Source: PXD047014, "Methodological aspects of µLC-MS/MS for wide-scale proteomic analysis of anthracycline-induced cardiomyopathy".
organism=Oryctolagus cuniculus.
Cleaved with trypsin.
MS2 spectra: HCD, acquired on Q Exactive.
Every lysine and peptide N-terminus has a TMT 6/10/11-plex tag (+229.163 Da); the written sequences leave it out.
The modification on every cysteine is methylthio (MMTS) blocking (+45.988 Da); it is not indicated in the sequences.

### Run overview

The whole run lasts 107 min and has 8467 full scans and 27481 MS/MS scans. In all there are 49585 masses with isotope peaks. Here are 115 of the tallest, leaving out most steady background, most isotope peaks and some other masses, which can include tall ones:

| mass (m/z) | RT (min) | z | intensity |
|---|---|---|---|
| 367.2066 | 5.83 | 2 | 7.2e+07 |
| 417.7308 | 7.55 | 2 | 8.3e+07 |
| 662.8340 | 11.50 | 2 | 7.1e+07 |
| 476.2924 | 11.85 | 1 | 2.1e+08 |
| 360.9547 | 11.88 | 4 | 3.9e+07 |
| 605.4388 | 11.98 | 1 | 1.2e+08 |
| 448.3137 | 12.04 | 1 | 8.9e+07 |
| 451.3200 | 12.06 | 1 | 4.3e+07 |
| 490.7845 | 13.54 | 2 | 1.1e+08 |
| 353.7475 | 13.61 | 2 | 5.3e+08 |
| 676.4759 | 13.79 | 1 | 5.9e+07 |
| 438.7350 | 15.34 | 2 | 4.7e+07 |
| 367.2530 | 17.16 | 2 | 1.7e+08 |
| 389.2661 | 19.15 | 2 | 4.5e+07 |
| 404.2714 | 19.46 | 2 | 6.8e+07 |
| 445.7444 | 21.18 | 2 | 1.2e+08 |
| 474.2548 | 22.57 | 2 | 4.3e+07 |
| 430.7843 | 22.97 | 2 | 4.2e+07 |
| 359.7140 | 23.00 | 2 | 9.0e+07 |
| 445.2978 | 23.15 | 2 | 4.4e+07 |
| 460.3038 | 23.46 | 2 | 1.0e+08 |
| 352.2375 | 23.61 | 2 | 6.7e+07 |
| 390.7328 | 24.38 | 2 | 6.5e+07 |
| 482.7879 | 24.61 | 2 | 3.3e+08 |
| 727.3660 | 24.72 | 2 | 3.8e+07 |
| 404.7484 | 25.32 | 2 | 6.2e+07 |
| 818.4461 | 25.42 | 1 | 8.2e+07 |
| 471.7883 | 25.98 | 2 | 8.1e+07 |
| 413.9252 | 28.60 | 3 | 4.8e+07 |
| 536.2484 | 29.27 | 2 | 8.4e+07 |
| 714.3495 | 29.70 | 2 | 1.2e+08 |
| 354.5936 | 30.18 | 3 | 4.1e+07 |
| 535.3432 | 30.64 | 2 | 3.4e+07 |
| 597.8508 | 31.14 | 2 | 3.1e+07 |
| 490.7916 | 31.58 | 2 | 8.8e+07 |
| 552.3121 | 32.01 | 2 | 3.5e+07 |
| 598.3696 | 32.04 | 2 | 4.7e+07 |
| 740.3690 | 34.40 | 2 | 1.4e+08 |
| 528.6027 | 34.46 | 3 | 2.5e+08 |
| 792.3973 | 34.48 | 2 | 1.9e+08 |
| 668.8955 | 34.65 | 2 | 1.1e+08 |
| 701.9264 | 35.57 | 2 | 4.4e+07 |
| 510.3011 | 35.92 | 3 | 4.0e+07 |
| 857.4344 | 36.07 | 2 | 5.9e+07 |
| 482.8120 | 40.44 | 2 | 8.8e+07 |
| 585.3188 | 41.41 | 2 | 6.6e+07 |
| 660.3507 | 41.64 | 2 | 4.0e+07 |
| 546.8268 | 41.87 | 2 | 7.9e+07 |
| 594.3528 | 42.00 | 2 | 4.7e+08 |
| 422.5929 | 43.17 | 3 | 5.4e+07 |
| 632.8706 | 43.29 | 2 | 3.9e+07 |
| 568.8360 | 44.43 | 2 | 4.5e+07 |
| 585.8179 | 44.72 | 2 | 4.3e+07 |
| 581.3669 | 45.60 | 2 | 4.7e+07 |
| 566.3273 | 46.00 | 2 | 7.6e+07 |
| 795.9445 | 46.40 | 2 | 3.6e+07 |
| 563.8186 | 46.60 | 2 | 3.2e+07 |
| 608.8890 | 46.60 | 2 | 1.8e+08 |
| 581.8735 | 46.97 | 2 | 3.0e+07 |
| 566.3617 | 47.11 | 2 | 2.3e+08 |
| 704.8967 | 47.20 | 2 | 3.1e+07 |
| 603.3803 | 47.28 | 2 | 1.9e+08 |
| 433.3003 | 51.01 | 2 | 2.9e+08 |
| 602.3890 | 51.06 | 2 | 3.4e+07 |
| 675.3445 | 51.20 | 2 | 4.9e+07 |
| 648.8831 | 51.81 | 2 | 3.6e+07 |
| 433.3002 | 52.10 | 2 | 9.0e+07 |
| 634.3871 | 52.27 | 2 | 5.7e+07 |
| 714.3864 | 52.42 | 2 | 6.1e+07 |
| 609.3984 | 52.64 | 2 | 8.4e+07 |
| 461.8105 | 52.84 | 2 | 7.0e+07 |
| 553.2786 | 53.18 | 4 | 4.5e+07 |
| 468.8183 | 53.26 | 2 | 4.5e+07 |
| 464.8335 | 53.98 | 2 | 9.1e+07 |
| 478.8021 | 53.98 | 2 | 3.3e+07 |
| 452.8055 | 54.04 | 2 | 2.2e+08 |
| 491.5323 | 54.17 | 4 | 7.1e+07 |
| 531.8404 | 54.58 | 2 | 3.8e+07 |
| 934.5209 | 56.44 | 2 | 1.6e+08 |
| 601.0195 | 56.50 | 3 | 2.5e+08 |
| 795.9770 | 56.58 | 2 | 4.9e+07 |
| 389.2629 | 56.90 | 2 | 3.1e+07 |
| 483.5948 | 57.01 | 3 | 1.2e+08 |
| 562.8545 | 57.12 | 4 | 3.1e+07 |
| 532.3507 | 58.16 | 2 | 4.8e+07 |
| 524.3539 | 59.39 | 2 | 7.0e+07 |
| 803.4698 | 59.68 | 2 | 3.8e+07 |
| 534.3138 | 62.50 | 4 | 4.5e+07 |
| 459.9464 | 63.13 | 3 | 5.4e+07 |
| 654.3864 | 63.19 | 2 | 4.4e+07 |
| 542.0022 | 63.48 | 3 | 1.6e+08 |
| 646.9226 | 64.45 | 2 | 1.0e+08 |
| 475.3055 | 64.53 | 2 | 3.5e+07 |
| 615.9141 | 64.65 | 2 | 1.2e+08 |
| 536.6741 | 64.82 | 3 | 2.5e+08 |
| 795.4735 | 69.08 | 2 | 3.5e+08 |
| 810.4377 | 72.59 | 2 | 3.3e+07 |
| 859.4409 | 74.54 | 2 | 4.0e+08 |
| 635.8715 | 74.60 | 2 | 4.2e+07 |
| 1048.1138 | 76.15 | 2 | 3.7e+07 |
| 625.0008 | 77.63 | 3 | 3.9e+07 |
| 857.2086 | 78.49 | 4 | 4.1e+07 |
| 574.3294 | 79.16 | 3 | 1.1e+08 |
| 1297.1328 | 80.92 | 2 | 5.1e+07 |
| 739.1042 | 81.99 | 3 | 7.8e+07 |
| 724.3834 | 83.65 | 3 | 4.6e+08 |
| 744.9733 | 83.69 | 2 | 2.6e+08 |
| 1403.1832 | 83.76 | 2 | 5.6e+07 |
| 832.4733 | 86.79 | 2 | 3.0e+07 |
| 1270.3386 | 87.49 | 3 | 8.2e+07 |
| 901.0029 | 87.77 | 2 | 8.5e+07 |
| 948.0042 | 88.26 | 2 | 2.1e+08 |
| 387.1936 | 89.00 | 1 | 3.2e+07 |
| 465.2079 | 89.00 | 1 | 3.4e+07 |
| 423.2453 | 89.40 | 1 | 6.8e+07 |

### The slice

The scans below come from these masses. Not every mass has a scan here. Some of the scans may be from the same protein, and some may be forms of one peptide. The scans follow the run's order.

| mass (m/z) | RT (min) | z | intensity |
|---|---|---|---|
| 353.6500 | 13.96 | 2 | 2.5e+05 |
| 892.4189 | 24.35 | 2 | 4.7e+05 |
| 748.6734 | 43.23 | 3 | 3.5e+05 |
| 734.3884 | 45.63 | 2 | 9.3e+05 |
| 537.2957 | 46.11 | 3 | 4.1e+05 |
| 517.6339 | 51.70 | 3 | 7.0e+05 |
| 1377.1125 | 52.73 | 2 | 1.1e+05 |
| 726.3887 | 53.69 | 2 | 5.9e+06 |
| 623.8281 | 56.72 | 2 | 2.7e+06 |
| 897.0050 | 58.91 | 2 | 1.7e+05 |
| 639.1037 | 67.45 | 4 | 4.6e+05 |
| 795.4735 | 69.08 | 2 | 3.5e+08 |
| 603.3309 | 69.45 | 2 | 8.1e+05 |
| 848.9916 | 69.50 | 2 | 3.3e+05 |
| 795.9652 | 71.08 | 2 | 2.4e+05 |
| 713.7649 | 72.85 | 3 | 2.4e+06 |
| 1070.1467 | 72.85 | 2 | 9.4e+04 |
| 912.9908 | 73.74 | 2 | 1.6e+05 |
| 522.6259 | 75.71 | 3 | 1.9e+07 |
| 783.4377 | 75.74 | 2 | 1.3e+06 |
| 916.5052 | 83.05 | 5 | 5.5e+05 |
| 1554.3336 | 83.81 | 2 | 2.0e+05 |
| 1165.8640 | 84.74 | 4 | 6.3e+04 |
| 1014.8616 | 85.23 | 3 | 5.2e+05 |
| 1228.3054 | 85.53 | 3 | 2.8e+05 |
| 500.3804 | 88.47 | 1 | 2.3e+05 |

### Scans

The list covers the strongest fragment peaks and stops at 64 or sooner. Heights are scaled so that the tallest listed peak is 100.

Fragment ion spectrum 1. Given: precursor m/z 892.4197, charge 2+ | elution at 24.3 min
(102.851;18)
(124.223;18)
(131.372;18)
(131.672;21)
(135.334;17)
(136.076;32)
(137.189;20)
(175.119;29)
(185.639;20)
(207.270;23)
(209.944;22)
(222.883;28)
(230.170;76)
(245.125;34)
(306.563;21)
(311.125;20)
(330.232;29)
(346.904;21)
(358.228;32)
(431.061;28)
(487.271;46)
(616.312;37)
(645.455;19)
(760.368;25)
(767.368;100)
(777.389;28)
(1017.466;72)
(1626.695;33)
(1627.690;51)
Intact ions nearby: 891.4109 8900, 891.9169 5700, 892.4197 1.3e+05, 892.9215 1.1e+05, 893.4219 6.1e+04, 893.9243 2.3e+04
Best hit: QEESGQEPSSAYSR
Certainty: 0.90
Source protein: Supervillin (SVIL, A0A5F9C1I6)
Peak identities: immonium Y = 136.076, y_1 = 175.119, intact tag = 230.170, y_2-NH3 = 245.125, a_1 = 330.232, b_1 = 358.228, b_2 = 487.271, b_3 = 616.312, b_5 = 760.368, y_7 = 767.368, b_7 = 1017.466

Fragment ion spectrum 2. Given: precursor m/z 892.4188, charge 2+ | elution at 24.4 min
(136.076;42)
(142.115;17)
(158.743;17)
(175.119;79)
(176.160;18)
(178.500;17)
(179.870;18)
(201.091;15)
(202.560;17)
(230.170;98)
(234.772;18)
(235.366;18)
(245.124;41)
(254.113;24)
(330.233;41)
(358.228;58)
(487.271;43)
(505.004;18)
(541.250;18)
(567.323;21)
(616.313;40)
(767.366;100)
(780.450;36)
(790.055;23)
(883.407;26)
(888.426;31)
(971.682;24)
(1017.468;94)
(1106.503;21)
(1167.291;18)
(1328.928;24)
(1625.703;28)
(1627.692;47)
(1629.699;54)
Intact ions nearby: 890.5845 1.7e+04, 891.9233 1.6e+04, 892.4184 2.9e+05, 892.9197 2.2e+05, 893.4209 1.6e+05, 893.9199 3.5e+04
Same precursor as scan 1 and at about the same time. The peaks in common include that scan's b_1, b_2, b_3, b_7, y_1 and y_7.
Best hit: QEESGQEPSSAYSR
Certainty: 0.90
Source protein: Supervillin (SVIL, A0A5F9C1I6)
Peak identities: immonium Y = 136.076, y_1 = 175.119, intact tag = 230.170, y_2-NH3 = 245.124, a_1 = 330.233, b_1 = 358.228, b_2 = 487.271, y_10++ = 541.250, b_3 = 616.313, y_7 = 767.366, precursor-H2O++ = 883.407, b_6 = 888.426, b_7 = 1017.468

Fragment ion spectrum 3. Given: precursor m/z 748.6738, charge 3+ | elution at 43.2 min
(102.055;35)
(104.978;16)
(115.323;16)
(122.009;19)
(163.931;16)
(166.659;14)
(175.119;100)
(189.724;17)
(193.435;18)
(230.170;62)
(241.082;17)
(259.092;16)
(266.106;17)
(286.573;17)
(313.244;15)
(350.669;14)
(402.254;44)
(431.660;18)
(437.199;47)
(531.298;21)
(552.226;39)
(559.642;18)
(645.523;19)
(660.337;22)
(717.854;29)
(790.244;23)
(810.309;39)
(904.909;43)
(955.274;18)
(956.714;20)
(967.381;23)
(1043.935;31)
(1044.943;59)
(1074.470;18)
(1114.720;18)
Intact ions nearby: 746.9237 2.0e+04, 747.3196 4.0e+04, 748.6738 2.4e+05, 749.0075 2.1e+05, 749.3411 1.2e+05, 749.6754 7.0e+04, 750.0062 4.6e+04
Best hit: TKDEEEEDEEDCIR
Certainty: 0.99
Source protein: Alpha-2-macroglobulin (A0A5F9CT93)
Peak identities: immonium E = 102.055, y_1 = 175.119, intact tag = 230.170, b_3++ = 402.254, y_3 = 437.199, b_5++ = 531.298, y_4 = 552.226, b_7++ = 660.337, b_8++ = 717.854, y_6 = 810.309

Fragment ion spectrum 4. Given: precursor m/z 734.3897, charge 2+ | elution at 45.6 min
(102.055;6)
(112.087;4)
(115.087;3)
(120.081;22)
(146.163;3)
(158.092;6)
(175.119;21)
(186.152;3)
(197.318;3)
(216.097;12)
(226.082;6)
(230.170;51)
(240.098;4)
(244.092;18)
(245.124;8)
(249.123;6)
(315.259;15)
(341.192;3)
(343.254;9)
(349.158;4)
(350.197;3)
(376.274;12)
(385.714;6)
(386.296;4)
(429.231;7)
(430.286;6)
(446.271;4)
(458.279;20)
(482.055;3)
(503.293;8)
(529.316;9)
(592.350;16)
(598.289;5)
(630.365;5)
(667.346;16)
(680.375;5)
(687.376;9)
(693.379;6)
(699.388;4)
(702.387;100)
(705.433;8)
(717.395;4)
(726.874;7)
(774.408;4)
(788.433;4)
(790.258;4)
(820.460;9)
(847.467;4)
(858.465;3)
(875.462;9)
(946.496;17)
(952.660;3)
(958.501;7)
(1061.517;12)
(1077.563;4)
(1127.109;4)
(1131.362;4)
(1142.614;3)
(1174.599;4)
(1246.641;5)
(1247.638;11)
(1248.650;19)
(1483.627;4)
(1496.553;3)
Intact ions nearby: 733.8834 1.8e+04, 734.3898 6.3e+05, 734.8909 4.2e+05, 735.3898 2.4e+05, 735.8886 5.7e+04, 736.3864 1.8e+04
Best hit: IDATSASM(ox)LASR
Certainty: 0.99
Source protein: Protein disulfide-isomerase (PDIA4, G1SFV1)
Peak identities: immonium R-NH3 = 112.087, y_1-NH3 = 158.092, y_1 = 175.119, intact tag = 230.170, y_2-NH3 = 245.124, a_1 = 315.259, b_1 = 343.254, a_2 = 430.286, y_4 = 446.271, b_2 = 458.279, b_3 = 529.316, b_4 = 630.365, y_7-CH4SO = 687.376, b_5-H2O = 699.388, precursor-CH4SO++ = 702.387, b_5 = 717.395, y_8-CH4SO = 774.408, b_6 = 788.433, a_7 = 847.467, b_7 = 875.462, y_10-CH4SO = 946.496, b_8-CH4SO = 958.501, y_11-CH4SO = 1061.517

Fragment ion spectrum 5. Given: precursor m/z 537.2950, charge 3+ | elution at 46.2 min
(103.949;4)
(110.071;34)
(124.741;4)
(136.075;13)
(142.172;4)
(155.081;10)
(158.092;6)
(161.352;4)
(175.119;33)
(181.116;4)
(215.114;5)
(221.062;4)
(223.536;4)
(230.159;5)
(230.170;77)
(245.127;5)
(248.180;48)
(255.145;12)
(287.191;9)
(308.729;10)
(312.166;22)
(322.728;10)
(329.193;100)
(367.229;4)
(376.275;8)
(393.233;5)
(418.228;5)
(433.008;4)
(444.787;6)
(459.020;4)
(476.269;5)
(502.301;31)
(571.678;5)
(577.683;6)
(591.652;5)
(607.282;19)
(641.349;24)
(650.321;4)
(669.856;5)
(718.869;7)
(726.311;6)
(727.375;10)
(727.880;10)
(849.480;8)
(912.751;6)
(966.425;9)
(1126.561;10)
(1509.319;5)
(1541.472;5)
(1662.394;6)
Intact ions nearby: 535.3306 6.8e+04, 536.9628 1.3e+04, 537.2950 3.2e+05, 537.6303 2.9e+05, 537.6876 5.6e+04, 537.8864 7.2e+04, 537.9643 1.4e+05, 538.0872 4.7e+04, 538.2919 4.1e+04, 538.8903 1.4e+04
Best hit: GKPFDYN(deam)GPR
Certainty: 0.99
Source protein: Protein disulfide-isomerase (PDIA4, G1SFV1)
Peak identities: immonium Y = 136.075, int GP = 155.081, y_1-NH3 = 158.092, y_1 = 175.119, intact tag = 230.170, int PF = 245.127, y_2-NH3 = 255.145, b_1 = 287.191, y_3-NH3 = 312.166, b_2++ = 322.728, y_3 = 329.193, b_4++ = 444.787, b_5++ = 502.301, y_5 = 607.282, b_7++ = 641.349, b_8++ = 669.856, y_8 = 966.425

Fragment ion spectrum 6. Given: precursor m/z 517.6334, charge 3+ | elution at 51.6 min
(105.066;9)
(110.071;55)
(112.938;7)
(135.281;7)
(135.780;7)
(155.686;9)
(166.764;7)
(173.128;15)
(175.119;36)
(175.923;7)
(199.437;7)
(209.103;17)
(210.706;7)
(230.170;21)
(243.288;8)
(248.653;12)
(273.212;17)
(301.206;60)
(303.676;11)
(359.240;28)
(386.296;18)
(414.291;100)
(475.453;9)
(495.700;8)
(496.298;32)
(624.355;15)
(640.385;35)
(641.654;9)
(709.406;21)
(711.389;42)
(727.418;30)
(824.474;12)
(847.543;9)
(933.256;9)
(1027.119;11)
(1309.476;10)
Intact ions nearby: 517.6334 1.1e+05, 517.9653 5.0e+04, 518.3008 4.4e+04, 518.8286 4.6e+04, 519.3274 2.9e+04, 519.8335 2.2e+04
Best hit: ALPESLSQHALR
Certainty: 0.99
Source protein: Dimethylarginine dimethylaminohydrolase 1 (DDAH1, G1SNI4)
Peak identities: immonium H = 110.071, y_1 = 175.119, int HA = 209.103, intact tag = 230.170, y_4++ = 248.653, a_1 = 273.212, b_1 = 301.206, y_3 = 359.240, a_2 = 386.296, b_2 = 414.291, y_4 = 496.298, y_5 = 624.355, b_4 = 640.385, b_5-H2O = 709.406, y_6 = 711.389, b_5 = 727.418, y_7 = 824.474

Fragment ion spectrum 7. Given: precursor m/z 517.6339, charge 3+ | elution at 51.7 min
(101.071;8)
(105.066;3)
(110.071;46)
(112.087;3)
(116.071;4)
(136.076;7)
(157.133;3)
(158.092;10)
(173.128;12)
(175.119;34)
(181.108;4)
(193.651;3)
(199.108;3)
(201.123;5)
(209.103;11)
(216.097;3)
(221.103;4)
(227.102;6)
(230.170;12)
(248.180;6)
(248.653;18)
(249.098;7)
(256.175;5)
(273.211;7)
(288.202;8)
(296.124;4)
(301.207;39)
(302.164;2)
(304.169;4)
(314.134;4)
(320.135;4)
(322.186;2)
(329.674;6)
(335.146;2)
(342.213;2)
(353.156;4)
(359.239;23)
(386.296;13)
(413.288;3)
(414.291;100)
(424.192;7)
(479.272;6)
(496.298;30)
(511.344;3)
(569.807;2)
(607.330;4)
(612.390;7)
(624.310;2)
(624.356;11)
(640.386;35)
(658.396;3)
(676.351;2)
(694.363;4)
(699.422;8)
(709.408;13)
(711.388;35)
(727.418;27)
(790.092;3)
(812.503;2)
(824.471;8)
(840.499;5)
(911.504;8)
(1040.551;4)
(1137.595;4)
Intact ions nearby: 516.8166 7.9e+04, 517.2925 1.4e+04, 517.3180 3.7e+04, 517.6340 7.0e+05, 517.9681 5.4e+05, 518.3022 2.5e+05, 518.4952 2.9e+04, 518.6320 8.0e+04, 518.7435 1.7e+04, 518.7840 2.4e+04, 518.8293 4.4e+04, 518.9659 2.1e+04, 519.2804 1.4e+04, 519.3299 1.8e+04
Same precursor as scan 6 and at about the same time. Shared peaks include that scan's b_5, y_1, y_3, y_4, y_4++, y_5, y_6 and y_7.
Best hit: ALPESLSQHALR
Certainty: 0.99
Source protein: Dimethylarginine dimethylaminohydrolase 1 (DDAH1, G1SNI4)
Peak identities: immonium Q = 101.071, immonium H = 110.071, immonium R-NH3 = 112.087, y_1-NH3 = 158.092, int SL-CO = 173.128, y_1 = 175.119, int HA-CO = 181.108, int PE-CO = 199.108, int SL = 201.123, int HA = 209.103, int SQ = 216.097, int PE = 227.102, intact tag = 230.170, y_4++ = 248.653, a_1 = 273.211, y_2 = 288.202, int PES-H2O = 296.124, b_1 = 301.207, y_5-NH3++ = 304.169, int PES = 314.134, int HAL = 322.186, int SQH-H2O = 335.146, y_3-NH3 = 342.213, int SQH = 353.156, y_3 = 359.239, a_2 = 386.296, b_2 = 414.291, int SQHA = 424.192, y_4-NH3 = 479.272, y_4 = 496.298, b_3 = 511.344, y_5-NH3 = 607.330, a_4 = 612.390, y_5 = 624.356, b_4 = 640.386, y_6-NH3 = 694.363, a_5 = 699.422, b_5-H2O = 709.408, y_6 = 711.388, b_5 = 727.418, a_6 = 812.503, y_7 = 824.471, b_6 = 840.499, y_8 = 911.504, y_9 = 1040.551, y_10 = 1137.595

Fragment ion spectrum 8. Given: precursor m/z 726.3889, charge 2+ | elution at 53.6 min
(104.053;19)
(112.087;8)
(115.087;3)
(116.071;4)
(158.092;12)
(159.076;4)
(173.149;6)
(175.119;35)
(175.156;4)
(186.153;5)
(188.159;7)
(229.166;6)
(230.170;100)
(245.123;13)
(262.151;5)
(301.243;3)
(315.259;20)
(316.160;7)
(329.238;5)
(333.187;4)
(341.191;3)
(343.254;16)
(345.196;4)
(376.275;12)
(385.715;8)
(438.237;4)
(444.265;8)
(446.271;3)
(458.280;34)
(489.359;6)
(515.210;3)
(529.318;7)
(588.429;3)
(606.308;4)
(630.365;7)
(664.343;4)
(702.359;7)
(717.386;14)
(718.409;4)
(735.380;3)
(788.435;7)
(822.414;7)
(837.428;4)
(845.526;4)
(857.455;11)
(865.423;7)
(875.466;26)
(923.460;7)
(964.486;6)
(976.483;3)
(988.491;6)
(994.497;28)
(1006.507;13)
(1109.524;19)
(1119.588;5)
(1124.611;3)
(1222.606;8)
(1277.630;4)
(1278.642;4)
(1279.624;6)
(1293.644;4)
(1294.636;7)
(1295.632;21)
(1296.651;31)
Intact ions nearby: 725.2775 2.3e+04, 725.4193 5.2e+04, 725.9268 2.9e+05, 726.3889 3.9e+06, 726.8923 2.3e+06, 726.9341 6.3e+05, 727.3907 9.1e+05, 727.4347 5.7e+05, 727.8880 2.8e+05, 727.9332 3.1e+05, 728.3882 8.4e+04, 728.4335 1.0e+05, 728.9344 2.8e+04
Against scan 4, the neutral mass is about 16.00 Da lighter. The peaks in common include that scan's b_1, b_2, b_3, b_4, b_6, b_7, y_1 and y_4.
Best hit: IDATSASMLASR
Certainty: 0.99
Source protein: Protein disulfide-isomerase (PDIA4, G1SFV1)
Peak identities: immonium M = 104.053, immonium R-NH3 = 112.087, y_1-NH3 = 158.092, int SA = 159.076, y_1 = 175.119, intact tag = 230.170, y_2-NH3 = 245.123, y_2 = 262.151, a_1 = 315.259, y_3-NH3 = 316.160, y_3 = 333.187, b_1 = 343.254, y_4 = 446.271, b_2 = 458.280, b_3 = 529.318, b_4 = 630.365, y_6 = 664.343, y_7 = 735.380, b_6 = 788.435, y_8 = 822.414, b_7-H2O = 857.455, b_7 = 875.466, y_9 = 923.460, y_10-H2O = 976.483, b_8-H2O = 988.491, y_10 = 994.497, b_8 = 1006.507, y_11 = 1109.524, b_9 = 1119.588
Another precursor seems to contribute: VDSGNYVLK/2 at m/z 726.93, with y_1 = 376.275, b_2 = 444.265, y_2 = 489.359, y_3 = 588.429, b_5 = 702.359, b_6 = 865.423, b_7 = 964.486, y_8 = 1124.611

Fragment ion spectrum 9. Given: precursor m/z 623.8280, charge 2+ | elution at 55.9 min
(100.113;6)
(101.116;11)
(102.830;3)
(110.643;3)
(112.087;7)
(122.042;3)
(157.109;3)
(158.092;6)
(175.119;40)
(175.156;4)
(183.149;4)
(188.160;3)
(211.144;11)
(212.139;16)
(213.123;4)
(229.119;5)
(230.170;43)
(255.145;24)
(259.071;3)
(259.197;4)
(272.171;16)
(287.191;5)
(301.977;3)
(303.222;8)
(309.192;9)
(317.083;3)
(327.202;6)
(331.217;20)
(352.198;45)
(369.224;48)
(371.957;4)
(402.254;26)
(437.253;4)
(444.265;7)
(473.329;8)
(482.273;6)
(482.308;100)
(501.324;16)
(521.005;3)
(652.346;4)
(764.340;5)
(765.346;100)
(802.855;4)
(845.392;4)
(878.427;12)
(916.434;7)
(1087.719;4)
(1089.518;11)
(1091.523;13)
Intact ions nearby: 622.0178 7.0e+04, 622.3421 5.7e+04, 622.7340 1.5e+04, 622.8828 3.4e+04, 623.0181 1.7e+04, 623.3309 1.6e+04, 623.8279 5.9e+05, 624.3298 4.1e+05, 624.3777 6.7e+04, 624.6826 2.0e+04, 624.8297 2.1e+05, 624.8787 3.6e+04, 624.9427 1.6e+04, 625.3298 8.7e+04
Best hit: TAVCDIPPR
Certainty: 0.99
Source protein: Tubulin beta chain (TUBB, G1SH05)
Peak identities: immonium R-NH3 = 112.087, y_1-H2O = 157.109, y_1-NH3 = 158.092, y_1 = 175.119, int IP-CO = 183.149, int IP = 211.144, int DI = 229.119, intact tag = 230.170, y_2-NH3 = 255.145, y_2 = 272.171, a_1 = 303.222, b_1 = 331.217, y_3-NH3 = 352.198, y_3 = 369.224, b_2 = 402.254, a_3 = 473.329, y_4 = 482.308, b_3 = 501.324, b_5 = 765.346, y_7 = 845.392, b_6 = 878.427, y_8 = 916.434

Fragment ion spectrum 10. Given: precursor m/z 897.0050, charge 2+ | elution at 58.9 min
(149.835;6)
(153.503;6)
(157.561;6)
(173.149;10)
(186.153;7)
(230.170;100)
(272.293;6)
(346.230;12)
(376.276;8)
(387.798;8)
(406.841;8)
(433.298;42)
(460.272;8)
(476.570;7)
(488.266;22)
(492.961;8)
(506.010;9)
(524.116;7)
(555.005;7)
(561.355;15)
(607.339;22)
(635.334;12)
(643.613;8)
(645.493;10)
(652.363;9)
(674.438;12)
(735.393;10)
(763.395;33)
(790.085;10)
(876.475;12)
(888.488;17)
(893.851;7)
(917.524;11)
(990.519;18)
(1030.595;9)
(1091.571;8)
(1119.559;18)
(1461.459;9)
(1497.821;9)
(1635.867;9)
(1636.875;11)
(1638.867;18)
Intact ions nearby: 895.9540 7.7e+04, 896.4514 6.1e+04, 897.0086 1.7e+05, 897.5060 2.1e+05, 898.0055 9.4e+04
Best hit: GSNFQLNELQGK
Certainty: 0.99
Source protein: Serotransferrin (TF, P19134)
Peak identities: intact tag = 230.170, a_2 = 346.230, y_1 = 376.276, y_2 = 433.298, a_3 = 460.272, b_3 = 488.266, y_3 = 561.355, a_4 = 607.339, b_4 = 635.334, y_4 = 674.438, a_5 = 735.393, b_5 = 763.395, b_6 = 876.475, precursor-NH3++ = 888.488, y_6 = 917.524, b_7 = 990.519, a_8 = 1091.571, b_8 = 1119.559

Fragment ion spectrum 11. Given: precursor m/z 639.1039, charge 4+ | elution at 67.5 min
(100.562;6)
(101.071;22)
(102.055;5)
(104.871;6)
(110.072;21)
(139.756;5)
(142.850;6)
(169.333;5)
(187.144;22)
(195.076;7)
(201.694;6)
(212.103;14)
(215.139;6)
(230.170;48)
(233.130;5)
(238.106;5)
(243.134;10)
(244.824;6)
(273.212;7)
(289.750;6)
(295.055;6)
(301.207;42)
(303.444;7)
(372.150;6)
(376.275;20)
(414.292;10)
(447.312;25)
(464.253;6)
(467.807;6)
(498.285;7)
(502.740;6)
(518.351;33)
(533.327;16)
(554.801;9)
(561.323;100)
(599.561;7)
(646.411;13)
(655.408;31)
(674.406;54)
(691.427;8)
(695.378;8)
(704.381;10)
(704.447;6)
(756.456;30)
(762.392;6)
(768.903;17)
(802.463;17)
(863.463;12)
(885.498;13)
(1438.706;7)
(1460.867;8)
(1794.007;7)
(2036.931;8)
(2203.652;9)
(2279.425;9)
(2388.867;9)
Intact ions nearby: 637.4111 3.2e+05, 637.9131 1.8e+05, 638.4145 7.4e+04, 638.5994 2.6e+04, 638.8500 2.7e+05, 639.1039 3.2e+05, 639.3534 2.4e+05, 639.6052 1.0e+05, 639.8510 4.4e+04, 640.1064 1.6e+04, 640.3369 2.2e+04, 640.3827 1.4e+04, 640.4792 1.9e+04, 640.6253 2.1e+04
Best hit: APYLQTIEEGINTHTHAAK isolated at M+1
Certainty: 0.99
Source protein: Supervillin (SVIL, A0A5F9C1I6)
Peak identities: immonium Q = 101.071, immonium E = 102.055, immonium H = 110.072, int TI-CO = 187.144, int TI = 215.139, intact tag = 230.170, int IE = 243.134, a_1 = 273.212, b_1 = 301.207, y_1 = 376.275, y_2 = 447.312, y_3 = 518.351, a_3 = 533.327, y_8++ = 554.801, b_3 = 561.323, a_4 = 646.411, y_4 = 655.408, b_4 = 674.406, y_11-H2O++ = 695.378, y_11++ = 704.381, y_5 = 756.456, y_12++ = 768.903, b_5 = 802.463, b_6-H2O = 885.498

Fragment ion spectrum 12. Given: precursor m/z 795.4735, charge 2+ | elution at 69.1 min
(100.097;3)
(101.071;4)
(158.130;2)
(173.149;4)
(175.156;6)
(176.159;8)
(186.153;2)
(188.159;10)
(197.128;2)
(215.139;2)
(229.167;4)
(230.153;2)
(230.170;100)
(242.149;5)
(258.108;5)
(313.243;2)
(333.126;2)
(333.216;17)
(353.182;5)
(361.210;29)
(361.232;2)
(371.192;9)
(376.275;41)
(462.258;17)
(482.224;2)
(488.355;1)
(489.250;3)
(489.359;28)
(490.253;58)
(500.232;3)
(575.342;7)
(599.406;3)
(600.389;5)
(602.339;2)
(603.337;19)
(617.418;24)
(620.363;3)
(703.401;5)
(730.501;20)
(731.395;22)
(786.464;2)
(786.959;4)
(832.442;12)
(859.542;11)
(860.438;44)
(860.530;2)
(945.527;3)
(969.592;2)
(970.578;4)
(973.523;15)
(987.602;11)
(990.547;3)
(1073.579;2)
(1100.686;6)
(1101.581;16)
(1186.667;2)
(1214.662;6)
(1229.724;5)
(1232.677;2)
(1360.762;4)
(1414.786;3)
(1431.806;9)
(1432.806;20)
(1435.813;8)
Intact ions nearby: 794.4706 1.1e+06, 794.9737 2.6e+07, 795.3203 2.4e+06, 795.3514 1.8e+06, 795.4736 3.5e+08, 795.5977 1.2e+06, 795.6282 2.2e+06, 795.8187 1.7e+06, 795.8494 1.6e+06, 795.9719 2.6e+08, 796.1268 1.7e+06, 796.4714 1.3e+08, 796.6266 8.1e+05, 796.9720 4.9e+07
Best hit: MEIQEIQLK
Certainty: 0.50
Other possibilities: MELQEIQLK (0.50)
These differ only by I and L, which have the same mass.
Source protein: Tropomyosin alpha-1 chain (TPM1, P58772)
Peak identities (best match): immonium Q = 101.071, intact tag = 230.170, int IQ = 242.149, int QE = 258.108, a_1 = 333.216, int EIQ-H2O = 353.182, b_1 = 361.210, int EIQ = 371.192, y_1 = 376.275, a_2 = 462.258, y_2 = 489.359, b_2 = 490.253, int EIQE = 500.232, a_3 = 575.342, y_3-H2O = 599.406, y_3-NH3 = 600.389, b_3 = 603.337, y_3 = 617.418, a_4 = 703.401, y_4 = 730.501, b_4 = 731.395, precursor-H2O++ = 786.464, precursor-NH3++ = 786.959, a_5 = 832.442, y_5 = 859.542, b_5 = 860.438, a_6 = 945.527, y_6-H2O = 969.592, y_6-NH3 = 970.578, b_6 = 973.523, y_6 = 987.602, a_7 = 1073.579, y_7 = 1100.686, b_7 = 1101.581, a_8 = 1186.667, b_8 = 1214.662, y_8 = 1229.724

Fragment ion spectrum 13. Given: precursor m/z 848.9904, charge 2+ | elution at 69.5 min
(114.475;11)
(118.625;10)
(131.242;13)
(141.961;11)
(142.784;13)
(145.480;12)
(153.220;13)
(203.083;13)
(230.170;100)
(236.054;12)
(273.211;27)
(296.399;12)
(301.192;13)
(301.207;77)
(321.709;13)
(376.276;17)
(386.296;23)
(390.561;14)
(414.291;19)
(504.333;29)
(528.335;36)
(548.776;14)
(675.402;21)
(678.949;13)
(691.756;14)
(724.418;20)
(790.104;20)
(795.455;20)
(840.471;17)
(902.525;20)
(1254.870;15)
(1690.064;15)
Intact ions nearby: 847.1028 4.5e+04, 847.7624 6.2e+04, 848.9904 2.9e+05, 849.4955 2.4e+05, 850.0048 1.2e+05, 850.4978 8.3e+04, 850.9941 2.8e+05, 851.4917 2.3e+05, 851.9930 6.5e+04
Best hit: AINFLNAGYQK
Certainty: 0.99
Source protein: Alpha-2-macroglobulin (A0A5F9CT93)
Peak identities: intact tag = 230.170, a_1 = 273.211, b_1 = 301.207, y_1 = 376.276, a_2 = 386.296, b_2 = 414.291, y_2 = 504.333, b_3 = 528.335, b_4 = 675.402, y_4 = 724.418, y_5 = 795.455, precursor-NH3++ = 840.471, b_6 = 902.525

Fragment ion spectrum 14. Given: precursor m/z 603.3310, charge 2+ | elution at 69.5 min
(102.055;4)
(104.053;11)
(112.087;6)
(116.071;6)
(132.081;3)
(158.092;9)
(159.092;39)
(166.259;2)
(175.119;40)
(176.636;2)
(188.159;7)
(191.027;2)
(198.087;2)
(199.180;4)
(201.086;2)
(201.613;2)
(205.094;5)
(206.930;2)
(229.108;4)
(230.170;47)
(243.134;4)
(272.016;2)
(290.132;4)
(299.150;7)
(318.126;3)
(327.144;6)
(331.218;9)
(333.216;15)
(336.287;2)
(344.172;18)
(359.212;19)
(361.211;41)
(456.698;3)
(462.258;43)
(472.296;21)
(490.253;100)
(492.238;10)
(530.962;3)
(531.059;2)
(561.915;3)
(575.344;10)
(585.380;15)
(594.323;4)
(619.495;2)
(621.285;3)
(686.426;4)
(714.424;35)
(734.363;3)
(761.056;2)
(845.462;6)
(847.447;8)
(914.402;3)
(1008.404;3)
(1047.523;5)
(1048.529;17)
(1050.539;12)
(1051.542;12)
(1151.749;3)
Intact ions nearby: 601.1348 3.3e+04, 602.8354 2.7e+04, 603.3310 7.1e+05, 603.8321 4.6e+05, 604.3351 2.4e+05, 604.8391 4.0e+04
Best hit: ELIEMWR
Certainty: 0.99
Source protein: tRNA methyltransferase 10 homolog C (TRMT10C, G1T0M2)
Peak identities: immonium E = 102.055, immonium M = 104.053, immonium R-NH3 = 112.087, y_1-NH3 = 158.092, immonium W = 159.092, y_1 = 175.119, intact tag = 230.170, a_1 = 331.218, y_2-NH3 = 344.172, b_1 = 359.212, b_2 = 472.296, y_3 = 492.238, b_3 = 585.380, precursor-H2O++ = 594.323, y_4 = 621.285, a_4 = 686.426, b_4 = 714.424, y_5 = 734.363, b_5 = 845.462, y_6 = 847.447

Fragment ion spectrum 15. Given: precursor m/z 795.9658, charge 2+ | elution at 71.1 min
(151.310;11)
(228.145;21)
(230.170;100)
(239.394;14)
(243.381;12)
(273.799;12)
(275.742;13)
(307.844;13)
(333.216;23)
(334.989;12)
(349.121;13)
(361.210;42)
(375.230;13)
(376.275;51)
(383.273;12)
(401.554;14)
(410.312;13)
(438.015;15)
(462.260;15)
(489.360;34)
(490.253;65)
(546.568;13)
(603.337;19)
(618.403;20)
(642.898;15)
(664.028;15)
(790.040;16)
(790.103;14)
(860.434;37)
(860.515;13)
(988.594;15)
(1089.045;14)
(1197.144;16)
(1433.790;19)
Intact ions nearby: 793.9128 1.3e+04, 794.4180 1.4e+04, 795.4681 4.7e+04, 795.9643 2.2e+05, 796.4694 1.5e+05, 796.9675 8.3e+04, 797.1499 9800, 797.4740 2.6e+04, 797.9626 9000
Best hit: MEIQEIQ(deam)LK
Certainty: 0.70
Other possibilities: MELQEIQ(deam)LK (0.25)
These differ only by I and L, which have the same mass.
Source protein: Tropomyosin alpha-1 chain (TPM1, P58772)
Peak identities (best match): intact tag = 230.170, a_1 = 333.216, b_1 = 361.210, y_1 = 376.275, a_2 = 462.260, y_2 = 489.360, b_2 = 490.253, b_3 = 603.337, y_3 = 618.403, b_5 = 860.434, y_6 = 988.594

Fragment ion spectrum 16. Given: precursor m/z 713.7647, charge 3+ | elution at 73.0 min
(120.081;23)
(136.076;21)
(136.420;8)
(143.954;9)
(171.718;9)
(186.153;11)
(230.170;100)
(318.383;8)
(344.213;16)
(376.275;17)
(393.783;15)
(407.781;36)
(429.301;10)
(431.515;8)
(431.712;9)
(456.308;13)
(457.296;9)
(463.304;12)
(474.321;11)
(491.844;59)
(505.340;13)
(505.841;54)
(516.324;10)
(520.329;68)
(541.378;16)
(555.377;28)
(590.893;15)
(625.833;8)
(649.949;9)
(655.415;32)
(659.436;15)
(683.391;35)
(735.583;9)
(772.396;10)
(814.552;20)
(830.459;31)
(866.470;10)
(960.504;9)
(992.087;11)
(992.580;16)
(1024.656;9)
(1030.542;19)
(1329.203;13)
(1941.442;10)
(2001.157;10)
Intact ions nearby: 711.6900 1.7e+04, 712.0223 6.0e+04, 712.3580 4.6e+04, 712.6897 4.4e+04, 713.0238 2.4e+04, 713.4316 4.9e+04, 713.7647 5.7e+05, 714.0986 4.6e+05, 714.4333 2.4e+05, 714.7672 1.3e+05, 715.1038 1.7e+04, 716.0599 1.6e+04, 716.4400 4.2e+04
Best hit: NLKPVVAEFYGSK
Certainty: 0.99
Source protein: Serotransferrin (TF, P19134)
Peak identities: immonium F = 120.081, immonium Y = 136.076, intact tag = 230.170, b_1 = 344.213, y_1 = 376.275, b_3++ = 407.781, a_2 = 429.301, b_4++ = 456.308, b_2 = 457.296, y_2 = 463.304, b_5++ = 505.841, y_3 = 520.329, b_6++ = 555.377, b_7++ = 590.893, b_8++ = 655.415, y_4 = 683.391, b_3 = 814.552, y_5 = 830.459, y_7 = 1030.542

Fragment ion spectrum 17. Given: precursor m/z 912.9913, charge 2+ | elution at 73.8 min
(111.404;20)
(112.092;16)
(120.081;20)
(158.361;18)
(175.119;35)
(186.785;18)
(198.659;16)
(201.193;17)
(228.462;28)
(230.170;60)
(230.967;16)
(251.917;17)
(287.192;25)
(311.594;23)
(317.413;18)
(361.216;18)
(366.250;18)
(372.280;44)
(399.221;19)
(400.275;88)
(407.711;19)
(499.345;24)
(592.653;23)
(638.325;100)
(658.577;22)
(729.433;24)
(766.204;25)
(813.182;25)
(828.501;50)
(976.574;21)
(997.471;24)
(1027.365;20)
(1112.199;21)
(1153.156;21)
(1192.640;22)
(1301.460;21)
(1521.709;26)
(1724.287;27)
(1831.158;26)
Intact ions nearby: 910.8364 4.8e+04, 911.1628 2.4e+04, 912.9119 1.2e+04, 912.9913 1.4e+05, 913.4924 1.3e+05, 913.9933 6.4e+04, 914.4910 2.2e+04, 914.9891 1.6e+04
Best hit: GLVTEVFPDSTFQR
Certainty: 0.85
Source protein: Enoyl-CoA delta isomerase 2 (G1TB10)
Peak identities: immonium F = 120.081, y_1 = 175.119, intact tag = 230.170, b_1 = 287.192, a_2 = 372.280, b_2 = 400.275, b_3 = 499.345, y_5 = 638.325, b_5 = 729.433, b_6 = 828.501, y_8 = 997.471

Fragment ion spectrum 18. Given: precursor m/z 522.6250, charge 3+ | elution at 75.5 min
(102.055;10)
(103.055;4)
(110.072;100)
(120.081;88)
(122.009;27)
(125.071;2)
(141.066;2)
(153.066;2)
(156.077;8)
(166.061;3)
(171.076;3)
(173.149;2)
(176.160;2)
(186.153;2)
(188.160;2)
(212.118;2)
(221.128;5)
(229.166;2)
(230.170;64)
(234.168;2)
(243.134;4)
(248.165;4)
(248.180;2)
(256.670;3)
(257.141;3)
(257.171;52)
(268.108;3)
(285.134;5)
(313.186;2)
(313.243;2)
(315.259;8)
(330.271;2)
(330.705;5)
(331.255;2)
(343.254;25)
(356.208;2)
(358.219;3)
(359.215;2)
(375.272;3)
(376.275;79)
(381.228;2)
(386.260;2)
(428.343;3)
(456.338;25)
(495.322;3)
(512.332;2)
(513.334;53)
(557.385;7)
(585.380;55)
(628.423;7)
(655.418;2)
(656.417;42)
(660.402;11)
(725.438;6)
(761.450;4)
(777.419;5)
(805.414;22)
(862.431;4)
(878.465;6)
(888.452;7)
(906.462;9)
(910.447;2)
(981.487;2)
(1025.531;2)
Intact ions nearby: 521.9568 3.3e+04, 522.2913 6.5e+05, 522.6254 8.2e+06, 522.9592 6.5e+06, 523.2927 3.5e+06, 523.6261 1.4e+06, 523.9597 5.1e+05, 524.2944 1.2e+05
Best hit: LLEACTFHK
Certainty: 0.99
Source protein: Serotransferrin (TF, P19134)
Peak identities: immonium E = 102.055, immonium H = 110.072, immonium F = 120.081, intact tag = 230.170, int LE = 243.134, int FH-CO = 257.141, y_2++ = 257.171, int FH = 285.134, a_1 = 315.259, y_3++ = 330.705, b_1 = 343.254, y_1 = 376.275, y_4++ = 381.228, a_2 = 428.343, b_2 = 456.338, y_2-H2O = 495.322, y_2 = 513.334, a_3 = 557.385, b_3 = 585.380, a_4 = 628.423, b_4 = 656.417, y_3 = 660.402, y_4 = 761.450, a_5 = 777.419, b_5 = 805.414, a_6 = 878.465, b_6-H2O = 888.452, b_6 = 906.462, y_5 = 910.447, y_6 = 981.487

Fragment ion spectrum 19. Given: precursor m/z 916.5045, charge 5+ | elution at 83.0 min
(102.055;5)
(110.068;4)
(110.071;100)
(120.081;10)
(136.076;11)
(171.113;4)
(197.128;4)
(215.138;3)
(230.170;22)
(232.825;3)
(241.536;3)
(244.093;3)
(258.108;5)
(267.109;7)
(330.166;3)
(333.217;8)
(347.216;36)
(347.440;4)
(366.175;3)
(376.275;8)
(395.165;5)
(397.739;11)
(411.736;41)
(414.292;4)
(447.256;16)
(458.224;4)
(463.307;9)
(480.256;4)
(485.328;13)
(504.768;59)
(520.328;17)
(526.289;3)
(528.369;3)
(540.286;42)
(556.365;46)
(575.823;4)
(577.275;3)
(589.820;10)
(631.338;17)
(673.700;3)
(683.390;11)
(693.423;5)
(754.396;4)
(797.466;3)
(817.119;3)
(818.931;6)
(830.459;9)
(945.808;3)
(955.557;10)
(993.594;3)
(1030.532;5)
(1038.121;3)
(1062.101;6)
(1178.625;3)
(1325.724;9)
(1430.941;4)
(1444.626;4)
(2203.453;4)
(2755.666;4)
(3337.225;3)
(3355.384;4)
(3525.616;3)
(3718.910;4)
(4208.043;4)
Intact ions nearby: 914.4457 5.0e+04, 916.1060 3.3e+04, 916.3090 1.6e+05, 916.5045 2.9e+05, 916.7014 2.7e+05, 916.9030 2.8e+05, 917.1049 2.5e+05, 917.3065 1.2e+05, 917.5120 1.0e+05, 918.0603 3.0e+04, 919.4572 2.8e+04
Best hit: AIAAHEADAVTLDAGLVHEAGLTPN(deam)NLKPVVAEFYGSK isolated at M+1
Certainty: 0.70
Other possibilities: AIAAHEADAVTLDAGLVHEAGLTPNN(deam)LKPVVAEFYGSK isolated at M+1 (0.10); AIAAHEADAVTLDAGLVHEAGLTPNNLKPVVAEFYGSK isolated at M+2 (0.10)
Either deamidation, or the instrument picked a heavier isotope.
Source protein: Serotransferrin (TF, P19134)
Peak identities (best match): immonium E = 102.055, immonium H = 110.071, immonium F = 120.081, immonium Y = 136.076, int AV = 171.113, int PV = 197.128, int TL = 215.138, intact tag = 230.170, int DAG = 244.093, int ADA = 258.108, int HE = 267.109, int TLD = 330.166, b_5++ = 347.216, int VHE = 366.175, y_1 = 376.275, int HEAG = 395.165, b_6++ = 411.736, b_2 = 414.292, b_7++ = 447.256, y_2 = 463.307, y_6++ = 480.256, b_3 = 485.328, b_8++ = 504.768, y_3 = 520.328, a_4 = 528.369, b_9++ = 540.286, b_4 = 556.365, b_10++ = 589.820, b_11-H2O++ = 631.338, y_4 = 683.390, b_5 = 693.423, b_13++ = 754.396, int PN(deam)NLK = 797.466, y_5 = 830.459, y_13++ = 955.557, y_7 = 1030.532, b_10 = 1178.625, y_10 = 1325.724

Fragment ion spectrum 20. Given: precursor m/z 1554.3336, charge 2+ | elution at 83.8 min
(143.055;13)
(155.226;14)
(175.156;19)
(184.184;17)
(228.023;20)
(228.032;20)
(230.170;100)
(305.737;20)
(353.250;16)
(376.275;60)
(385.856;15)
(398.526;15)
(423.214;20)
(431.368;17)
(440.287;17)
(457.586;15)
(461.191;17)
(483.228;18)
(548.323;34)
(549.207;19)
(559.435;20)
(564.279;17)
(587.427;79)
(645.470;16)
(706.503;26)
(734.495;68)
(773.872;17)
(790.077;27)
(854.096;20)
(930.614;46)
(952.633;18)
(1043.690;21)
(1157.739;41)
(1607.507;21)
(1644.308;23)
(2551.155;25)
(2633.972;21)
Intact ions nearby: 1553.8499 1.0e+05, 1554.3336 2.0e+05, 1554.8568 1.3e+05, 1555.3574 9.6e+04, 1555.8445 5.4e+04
Best hit: KFPVLNPATEEQ(deam)ICLIEEGDK
Certainty: 0.70
Other possibilities: KFPVLNPATEEQICLIEEGDK isolated at M+1 (0.10)
Either deamidation, or the instrument picked a heavier isotope.
Source protein: Aldehyde dehydrogenase 1A1 (ALDH1A1, Q8MI17), if the peptide is right
Peak identities (best match): intact tag = 230.170, y_1 = 376.275, y_3 = 548.323, a_1 = 559.435, b_1 = 587.427, a_2 = 706.503, b_2 = 734.495, b_4 = 930.614, b_5 = 1043.690, b_6 = 1157.739

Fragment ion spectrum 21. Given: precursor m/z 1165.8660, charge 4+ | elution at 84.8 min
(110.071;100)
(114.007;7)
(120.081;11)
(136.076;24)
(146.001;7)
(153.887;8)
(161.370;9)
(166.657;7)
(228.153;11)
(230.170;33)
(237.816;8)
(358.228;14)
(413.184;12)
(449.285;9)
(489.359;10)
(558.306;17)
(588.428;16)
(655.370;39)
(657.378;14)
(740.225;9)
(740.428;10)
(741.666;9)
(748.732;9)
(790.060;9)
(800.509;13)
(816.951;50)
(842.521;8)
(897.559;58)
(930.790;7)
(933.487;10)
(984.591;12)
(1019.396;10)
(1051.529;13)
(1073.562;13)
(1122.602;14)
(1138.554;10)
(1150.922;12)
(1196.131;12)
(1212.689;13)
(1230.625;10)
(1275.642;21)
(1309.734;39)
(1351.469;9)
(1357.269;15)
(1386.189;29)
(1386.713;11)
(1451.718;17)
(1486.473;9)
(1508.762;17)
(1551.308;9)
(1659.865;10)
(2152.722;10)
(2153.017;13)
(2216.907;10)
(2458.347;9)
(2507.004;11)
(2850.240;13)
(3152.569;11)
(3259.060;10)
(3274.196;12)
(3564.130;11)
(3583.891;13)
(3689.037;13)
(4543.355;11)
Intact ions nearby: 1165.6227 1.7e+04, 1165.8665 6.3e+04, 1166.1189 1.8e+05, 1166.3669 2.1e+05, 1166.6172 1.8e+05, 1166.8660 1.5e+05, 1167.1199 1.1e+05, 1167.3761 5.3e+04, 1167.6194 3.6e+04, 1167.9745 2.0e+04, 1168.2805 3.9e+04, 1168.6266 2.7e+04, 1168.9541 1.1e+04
Best hit: QEAVFENLDKPGETQVFSYEMLHVTPPMSPPDVLK
Certainty: 0.90
Source protein: Sulfide:quinone oxidoreductase, mitochondrial (SQOR, A0A5F9C3S9)
Peak identities: immonium H = 110.071, immonium F = 120.081, immonium Y = 136.076, intact tag = 230.170, b_1 = 358.228, int PPMS = 413.184, y_6++ = 449.285, y_2 = 489.359, b_3 = 558.306, y_3 = 588.428, y_10++ = 655.370, b_4 = 657.378, y_5 = 800.509, b_10++ = 816.951, y_6 = 897.559, b_6 = 933.487, y_7 = 984.591, b_16++ = 1122.602, b_17++ = 1196.131, y_9 = 1212.689, b_9 = 1275.642, y_10 = 1309.734

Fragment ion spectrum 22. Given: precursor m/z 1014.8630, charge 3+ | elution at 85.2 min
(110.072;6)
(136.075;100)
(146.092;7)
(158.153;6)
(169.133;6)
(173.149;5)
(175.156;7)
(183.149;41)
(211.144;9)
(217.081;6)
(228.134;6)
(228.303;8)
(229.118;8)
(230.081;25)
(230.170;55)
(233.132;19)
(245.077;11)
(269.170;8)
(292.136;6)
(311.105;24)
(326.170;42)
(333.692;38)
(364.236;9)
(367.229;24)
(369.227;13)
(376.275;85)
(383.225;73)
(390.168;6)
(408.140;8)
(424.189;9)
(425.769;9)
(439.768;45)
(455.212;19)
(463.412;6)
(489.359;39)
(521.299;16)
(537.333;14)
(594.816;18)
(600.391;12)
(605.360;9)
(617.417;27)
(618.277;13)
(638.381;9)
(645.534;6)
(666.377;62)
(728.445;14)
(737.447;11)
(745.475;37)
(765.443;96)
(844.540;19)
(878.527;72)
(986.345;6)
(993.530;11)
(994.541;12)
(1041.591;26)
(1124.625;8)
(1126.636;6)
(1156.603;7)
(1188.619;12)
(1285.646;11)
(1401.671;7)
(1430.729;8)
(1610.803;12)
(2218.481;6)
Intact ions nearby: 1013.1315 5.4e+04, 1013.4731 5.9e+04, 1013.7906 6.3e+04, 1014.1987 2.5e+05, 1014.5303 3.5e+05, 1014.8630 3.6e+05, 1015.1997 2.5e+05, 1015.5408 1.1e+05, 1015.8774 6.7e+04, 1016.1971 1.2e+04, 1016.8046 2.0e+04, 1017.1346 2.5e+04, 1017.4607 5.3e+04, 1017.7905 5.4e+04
Best hit: HGLEVIYM(ox)IEPIDEYCVQQLK isolated at M+2
Certainty: 0.99
Source protein: Heat shock protein HSP 90-alpha (HSP90AA1, P30946)
Peak identities: immonium H = 110.072, immonium Y = 136.075, int PI-CO = 183.149, int PI = 211.144, int DE-CO = 217.081, int VQ = 228.134, int EV = 229.118, intact tag = 230.170, int DE = 245.077, b_3++ = 269.170, int YM(ox) = 311.105, int PID = 326.170, b_4++ = 333.692, b_1 = 367.229, y_1 = 376.275, b_5++ = 383.225, int M(ox)IE = 390.168, int DEY = 408.140, int IYM(ox) = 424.189, b_6++ = 439.768, int EPID = 455.212, y_2 = 489.359, b_7++ = 521.299, b_3 = 537.333, b_8++ = 594.816, y_3-NH3 = 600.391, y_3 = 617.417, int PIDEY = 618.277, a_4 = 638.381, b_4 = 666.377, y_4-NH3 = 728.445, a_5 = 737.447, y_4 = 745.475, b_5 = 765.443, y_5 = 844.540, b_6 = 878.527, b_7 = 1041.591, b_8-CH4SO = 1124.625, y_7 = 1156.603, b_8 = 1188.619, y_8 = 1285.646, y_11 = 1610.803

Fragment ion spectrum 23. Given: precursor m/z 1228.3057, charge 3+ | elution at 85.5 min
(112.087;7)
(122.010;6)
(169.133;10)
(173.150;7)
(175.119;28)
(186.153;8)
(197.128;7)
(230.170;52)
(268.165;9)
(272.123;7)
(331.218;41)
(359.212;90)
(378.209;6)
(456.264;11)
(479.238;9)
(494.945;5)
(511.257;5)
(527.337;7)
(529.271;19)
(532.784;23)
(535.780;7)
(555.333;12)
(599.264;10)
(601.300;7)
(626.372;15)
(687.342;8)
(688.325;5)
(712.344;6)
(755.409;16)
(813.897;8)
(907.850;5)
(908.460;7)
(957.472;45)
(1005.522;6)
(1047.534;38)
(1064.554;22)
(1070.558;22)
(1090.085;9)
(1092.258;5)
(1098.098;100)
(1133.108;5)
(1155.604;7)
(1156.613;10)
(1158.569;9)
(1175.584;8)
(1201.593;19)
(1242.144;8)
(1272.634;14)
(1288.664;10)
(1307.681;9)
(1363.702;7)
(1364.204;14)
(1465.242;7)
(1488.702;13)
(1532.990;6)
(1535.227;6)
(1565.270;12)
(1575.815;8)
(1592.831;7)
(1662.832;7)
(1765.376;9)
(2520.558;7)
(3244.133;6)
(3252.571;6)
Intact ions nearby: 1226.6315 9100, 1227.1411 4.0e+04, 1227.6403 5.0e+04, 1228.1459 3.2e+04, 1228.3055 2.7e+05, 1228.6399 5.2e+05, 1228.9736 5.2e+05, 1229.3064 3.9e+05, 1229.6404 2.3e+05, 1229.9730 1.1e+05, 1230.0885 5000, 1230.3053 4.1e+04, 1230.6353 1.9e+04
Best hit: EPVAESDIMATN(deam)GVVYAITSVLQPPANRPQER
Certainty: 0.90
Source protein: Transforming growth factor-beta-induced protein ig-h3 (TGFBI, G1TKC9)
Peak identities: immonium R-NH3 = 112.087, int PV-CO = 169.133, y_1 = 175.119, int PV = 197.128, intact tag = 230.170, int PVA = 268.165, int N(deam)GV = 272.123, a_1 = 331.218, b_1 = 359.212, b_2 = 456.264, y_4-H2O = 511.257, a_3 = 527.337, y_4 = 529.271, y_9++ = 532.784, b_3 = 555.333, int PVAESD = 599.264, b_4 = 626.372, b_5 = 755.409, b_7 = 957.472, y_9-NH3 = 1047.534, y_9 = 1064.554, b_8 = 1070.558, y_20++ = 1098.098, y_21++ = 1155.604, y_10-NH3 = 1175.584, b_9 = 1201.593, b_10 = 1272.634, y_11-NH3 = 1288.664, y_25++ = 1363.702, y_25++ iso1 = 1364.204, b_12 = 1488.702, y_14-NH3 = 1575.815, y_14 = 1592.831, y_31++ = 1662.832

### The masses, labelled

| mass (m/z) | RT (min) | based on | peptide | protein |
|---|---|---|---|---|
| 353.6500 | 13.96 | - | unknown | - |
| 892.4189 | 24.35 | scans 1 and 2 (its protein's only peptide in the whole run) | QEESGQEPSSAYSR | SVIL (rests on one peptide) |
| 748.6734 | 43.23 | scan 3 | TKDEEEEDEEDCIR | Alpha-2-macroglobulin (A0A5F9CT93) |
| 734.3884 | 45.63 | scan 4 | IDATSASM(ox)LASR | PDIA4 |
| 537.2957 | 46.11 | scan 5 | GKPFDYN(deam)GPR | PDIA4 |
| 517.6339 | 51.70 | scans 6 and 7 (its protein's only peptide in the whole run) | ALPESLSQHALR | DDAH1 (rests on one peptide) |
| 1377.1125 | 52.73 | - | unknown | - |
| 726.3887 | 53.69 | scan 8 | IDATSASMLASR | PDIA4 |
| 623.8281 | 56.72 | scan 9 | TAVCDIPPR | TUBB |
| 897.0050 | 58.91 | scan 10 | GSNFQLNELQGK | TF |
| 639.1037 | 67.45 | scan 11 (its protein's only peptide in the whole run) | APYLQTIEEGINTHTHAAK isolated at M+1 | SVIL (rests on one peptide) |
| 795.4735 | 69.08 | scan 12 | MEIQEIQLK (I or L uncertain) | TPM1 |
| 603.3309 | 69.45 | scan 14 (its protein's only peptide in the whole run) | ELIEMWR | TRMT10C (rests on one peptide) |
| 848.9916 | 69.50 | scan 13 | AINFLNAGYQK | Alpha-2-macroglobulin (A0A5F9CT93) |
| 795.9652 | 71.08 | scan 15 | MEIQEIQ(deam)LK (I or L uncertain) | TPM1 |
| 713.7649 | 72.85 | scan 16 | NLKPVVAEFYGSK | TF |
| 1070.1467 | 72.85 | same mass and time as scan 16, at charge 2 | NLKPVVAEFYGSK | TF |
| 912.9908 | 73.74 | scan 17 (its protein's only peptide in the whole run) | GLVTEVFPDSTFQR | Enoyl-CoA delta isomerase 2 (G1TB10) (rests on one peptide) |
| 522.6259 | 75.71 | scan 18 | LLEACTFHK | TF |
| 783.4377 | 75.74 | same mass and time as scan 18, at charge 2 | LLEACTFHK | TF |
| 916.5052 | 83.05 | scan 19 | AIAAHEADAVTLDAGLVHEAGLTPN(deam)NLKPVVAEFYGSK isolated at M+1 (uncertain) | TF |
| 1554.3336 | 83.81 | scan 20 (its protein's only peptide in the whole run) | KFPVLNPATEEQ(deam)ICLIEEGDK (uncertain) | ALDH1A1, if the peptide is right (rests on one peptide) |
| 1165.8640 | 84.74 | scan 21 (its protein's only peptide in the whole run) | QEAVFENLDKPGETQVFSYEMLHVTPPMSPPDVLK | SQOR (rests on one peptide) |
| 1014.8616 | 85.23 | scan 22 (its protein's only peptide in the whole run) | HGLEVIYM(ox)IEPIDEYCVQQLK isolated at M+2 | HSP90AA1 (rests on one peptide) |
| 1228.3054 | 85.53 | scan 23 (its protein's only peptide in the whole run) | EPVAESDIMATN(deam)GVVYAITSVLQPPANRPQER | TGFBI (rests on one peptide) |
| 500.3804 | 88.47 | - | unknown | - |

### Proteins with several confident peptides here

- Scans 1, 2 and 11: 2 peptides of Supervillin (SVIL, A0A5F9C1I6). These scans cover residues 156-169 and 1185-1203 of its 1860 residues.
- Scans 3 and 13: 2 peptides of Alpha-2-macroglobulin (A0A5F9CT93). These scans cover residues 590-603 and 941-951 of its 1378 residues.
- Scans 4, 5 and 8: 2 peptides of Protein disulfide-isomerase (PDIA4, G1SFV1). These scans cover residues 120-131 and 261-270 of its 646 residues.
- Scans 10, 16, 18 and 19: 4 peptides of Serotransferrin (TF, P19134). These scans cover residues 70-107, 123-134 and 686-694 of its 695 residues.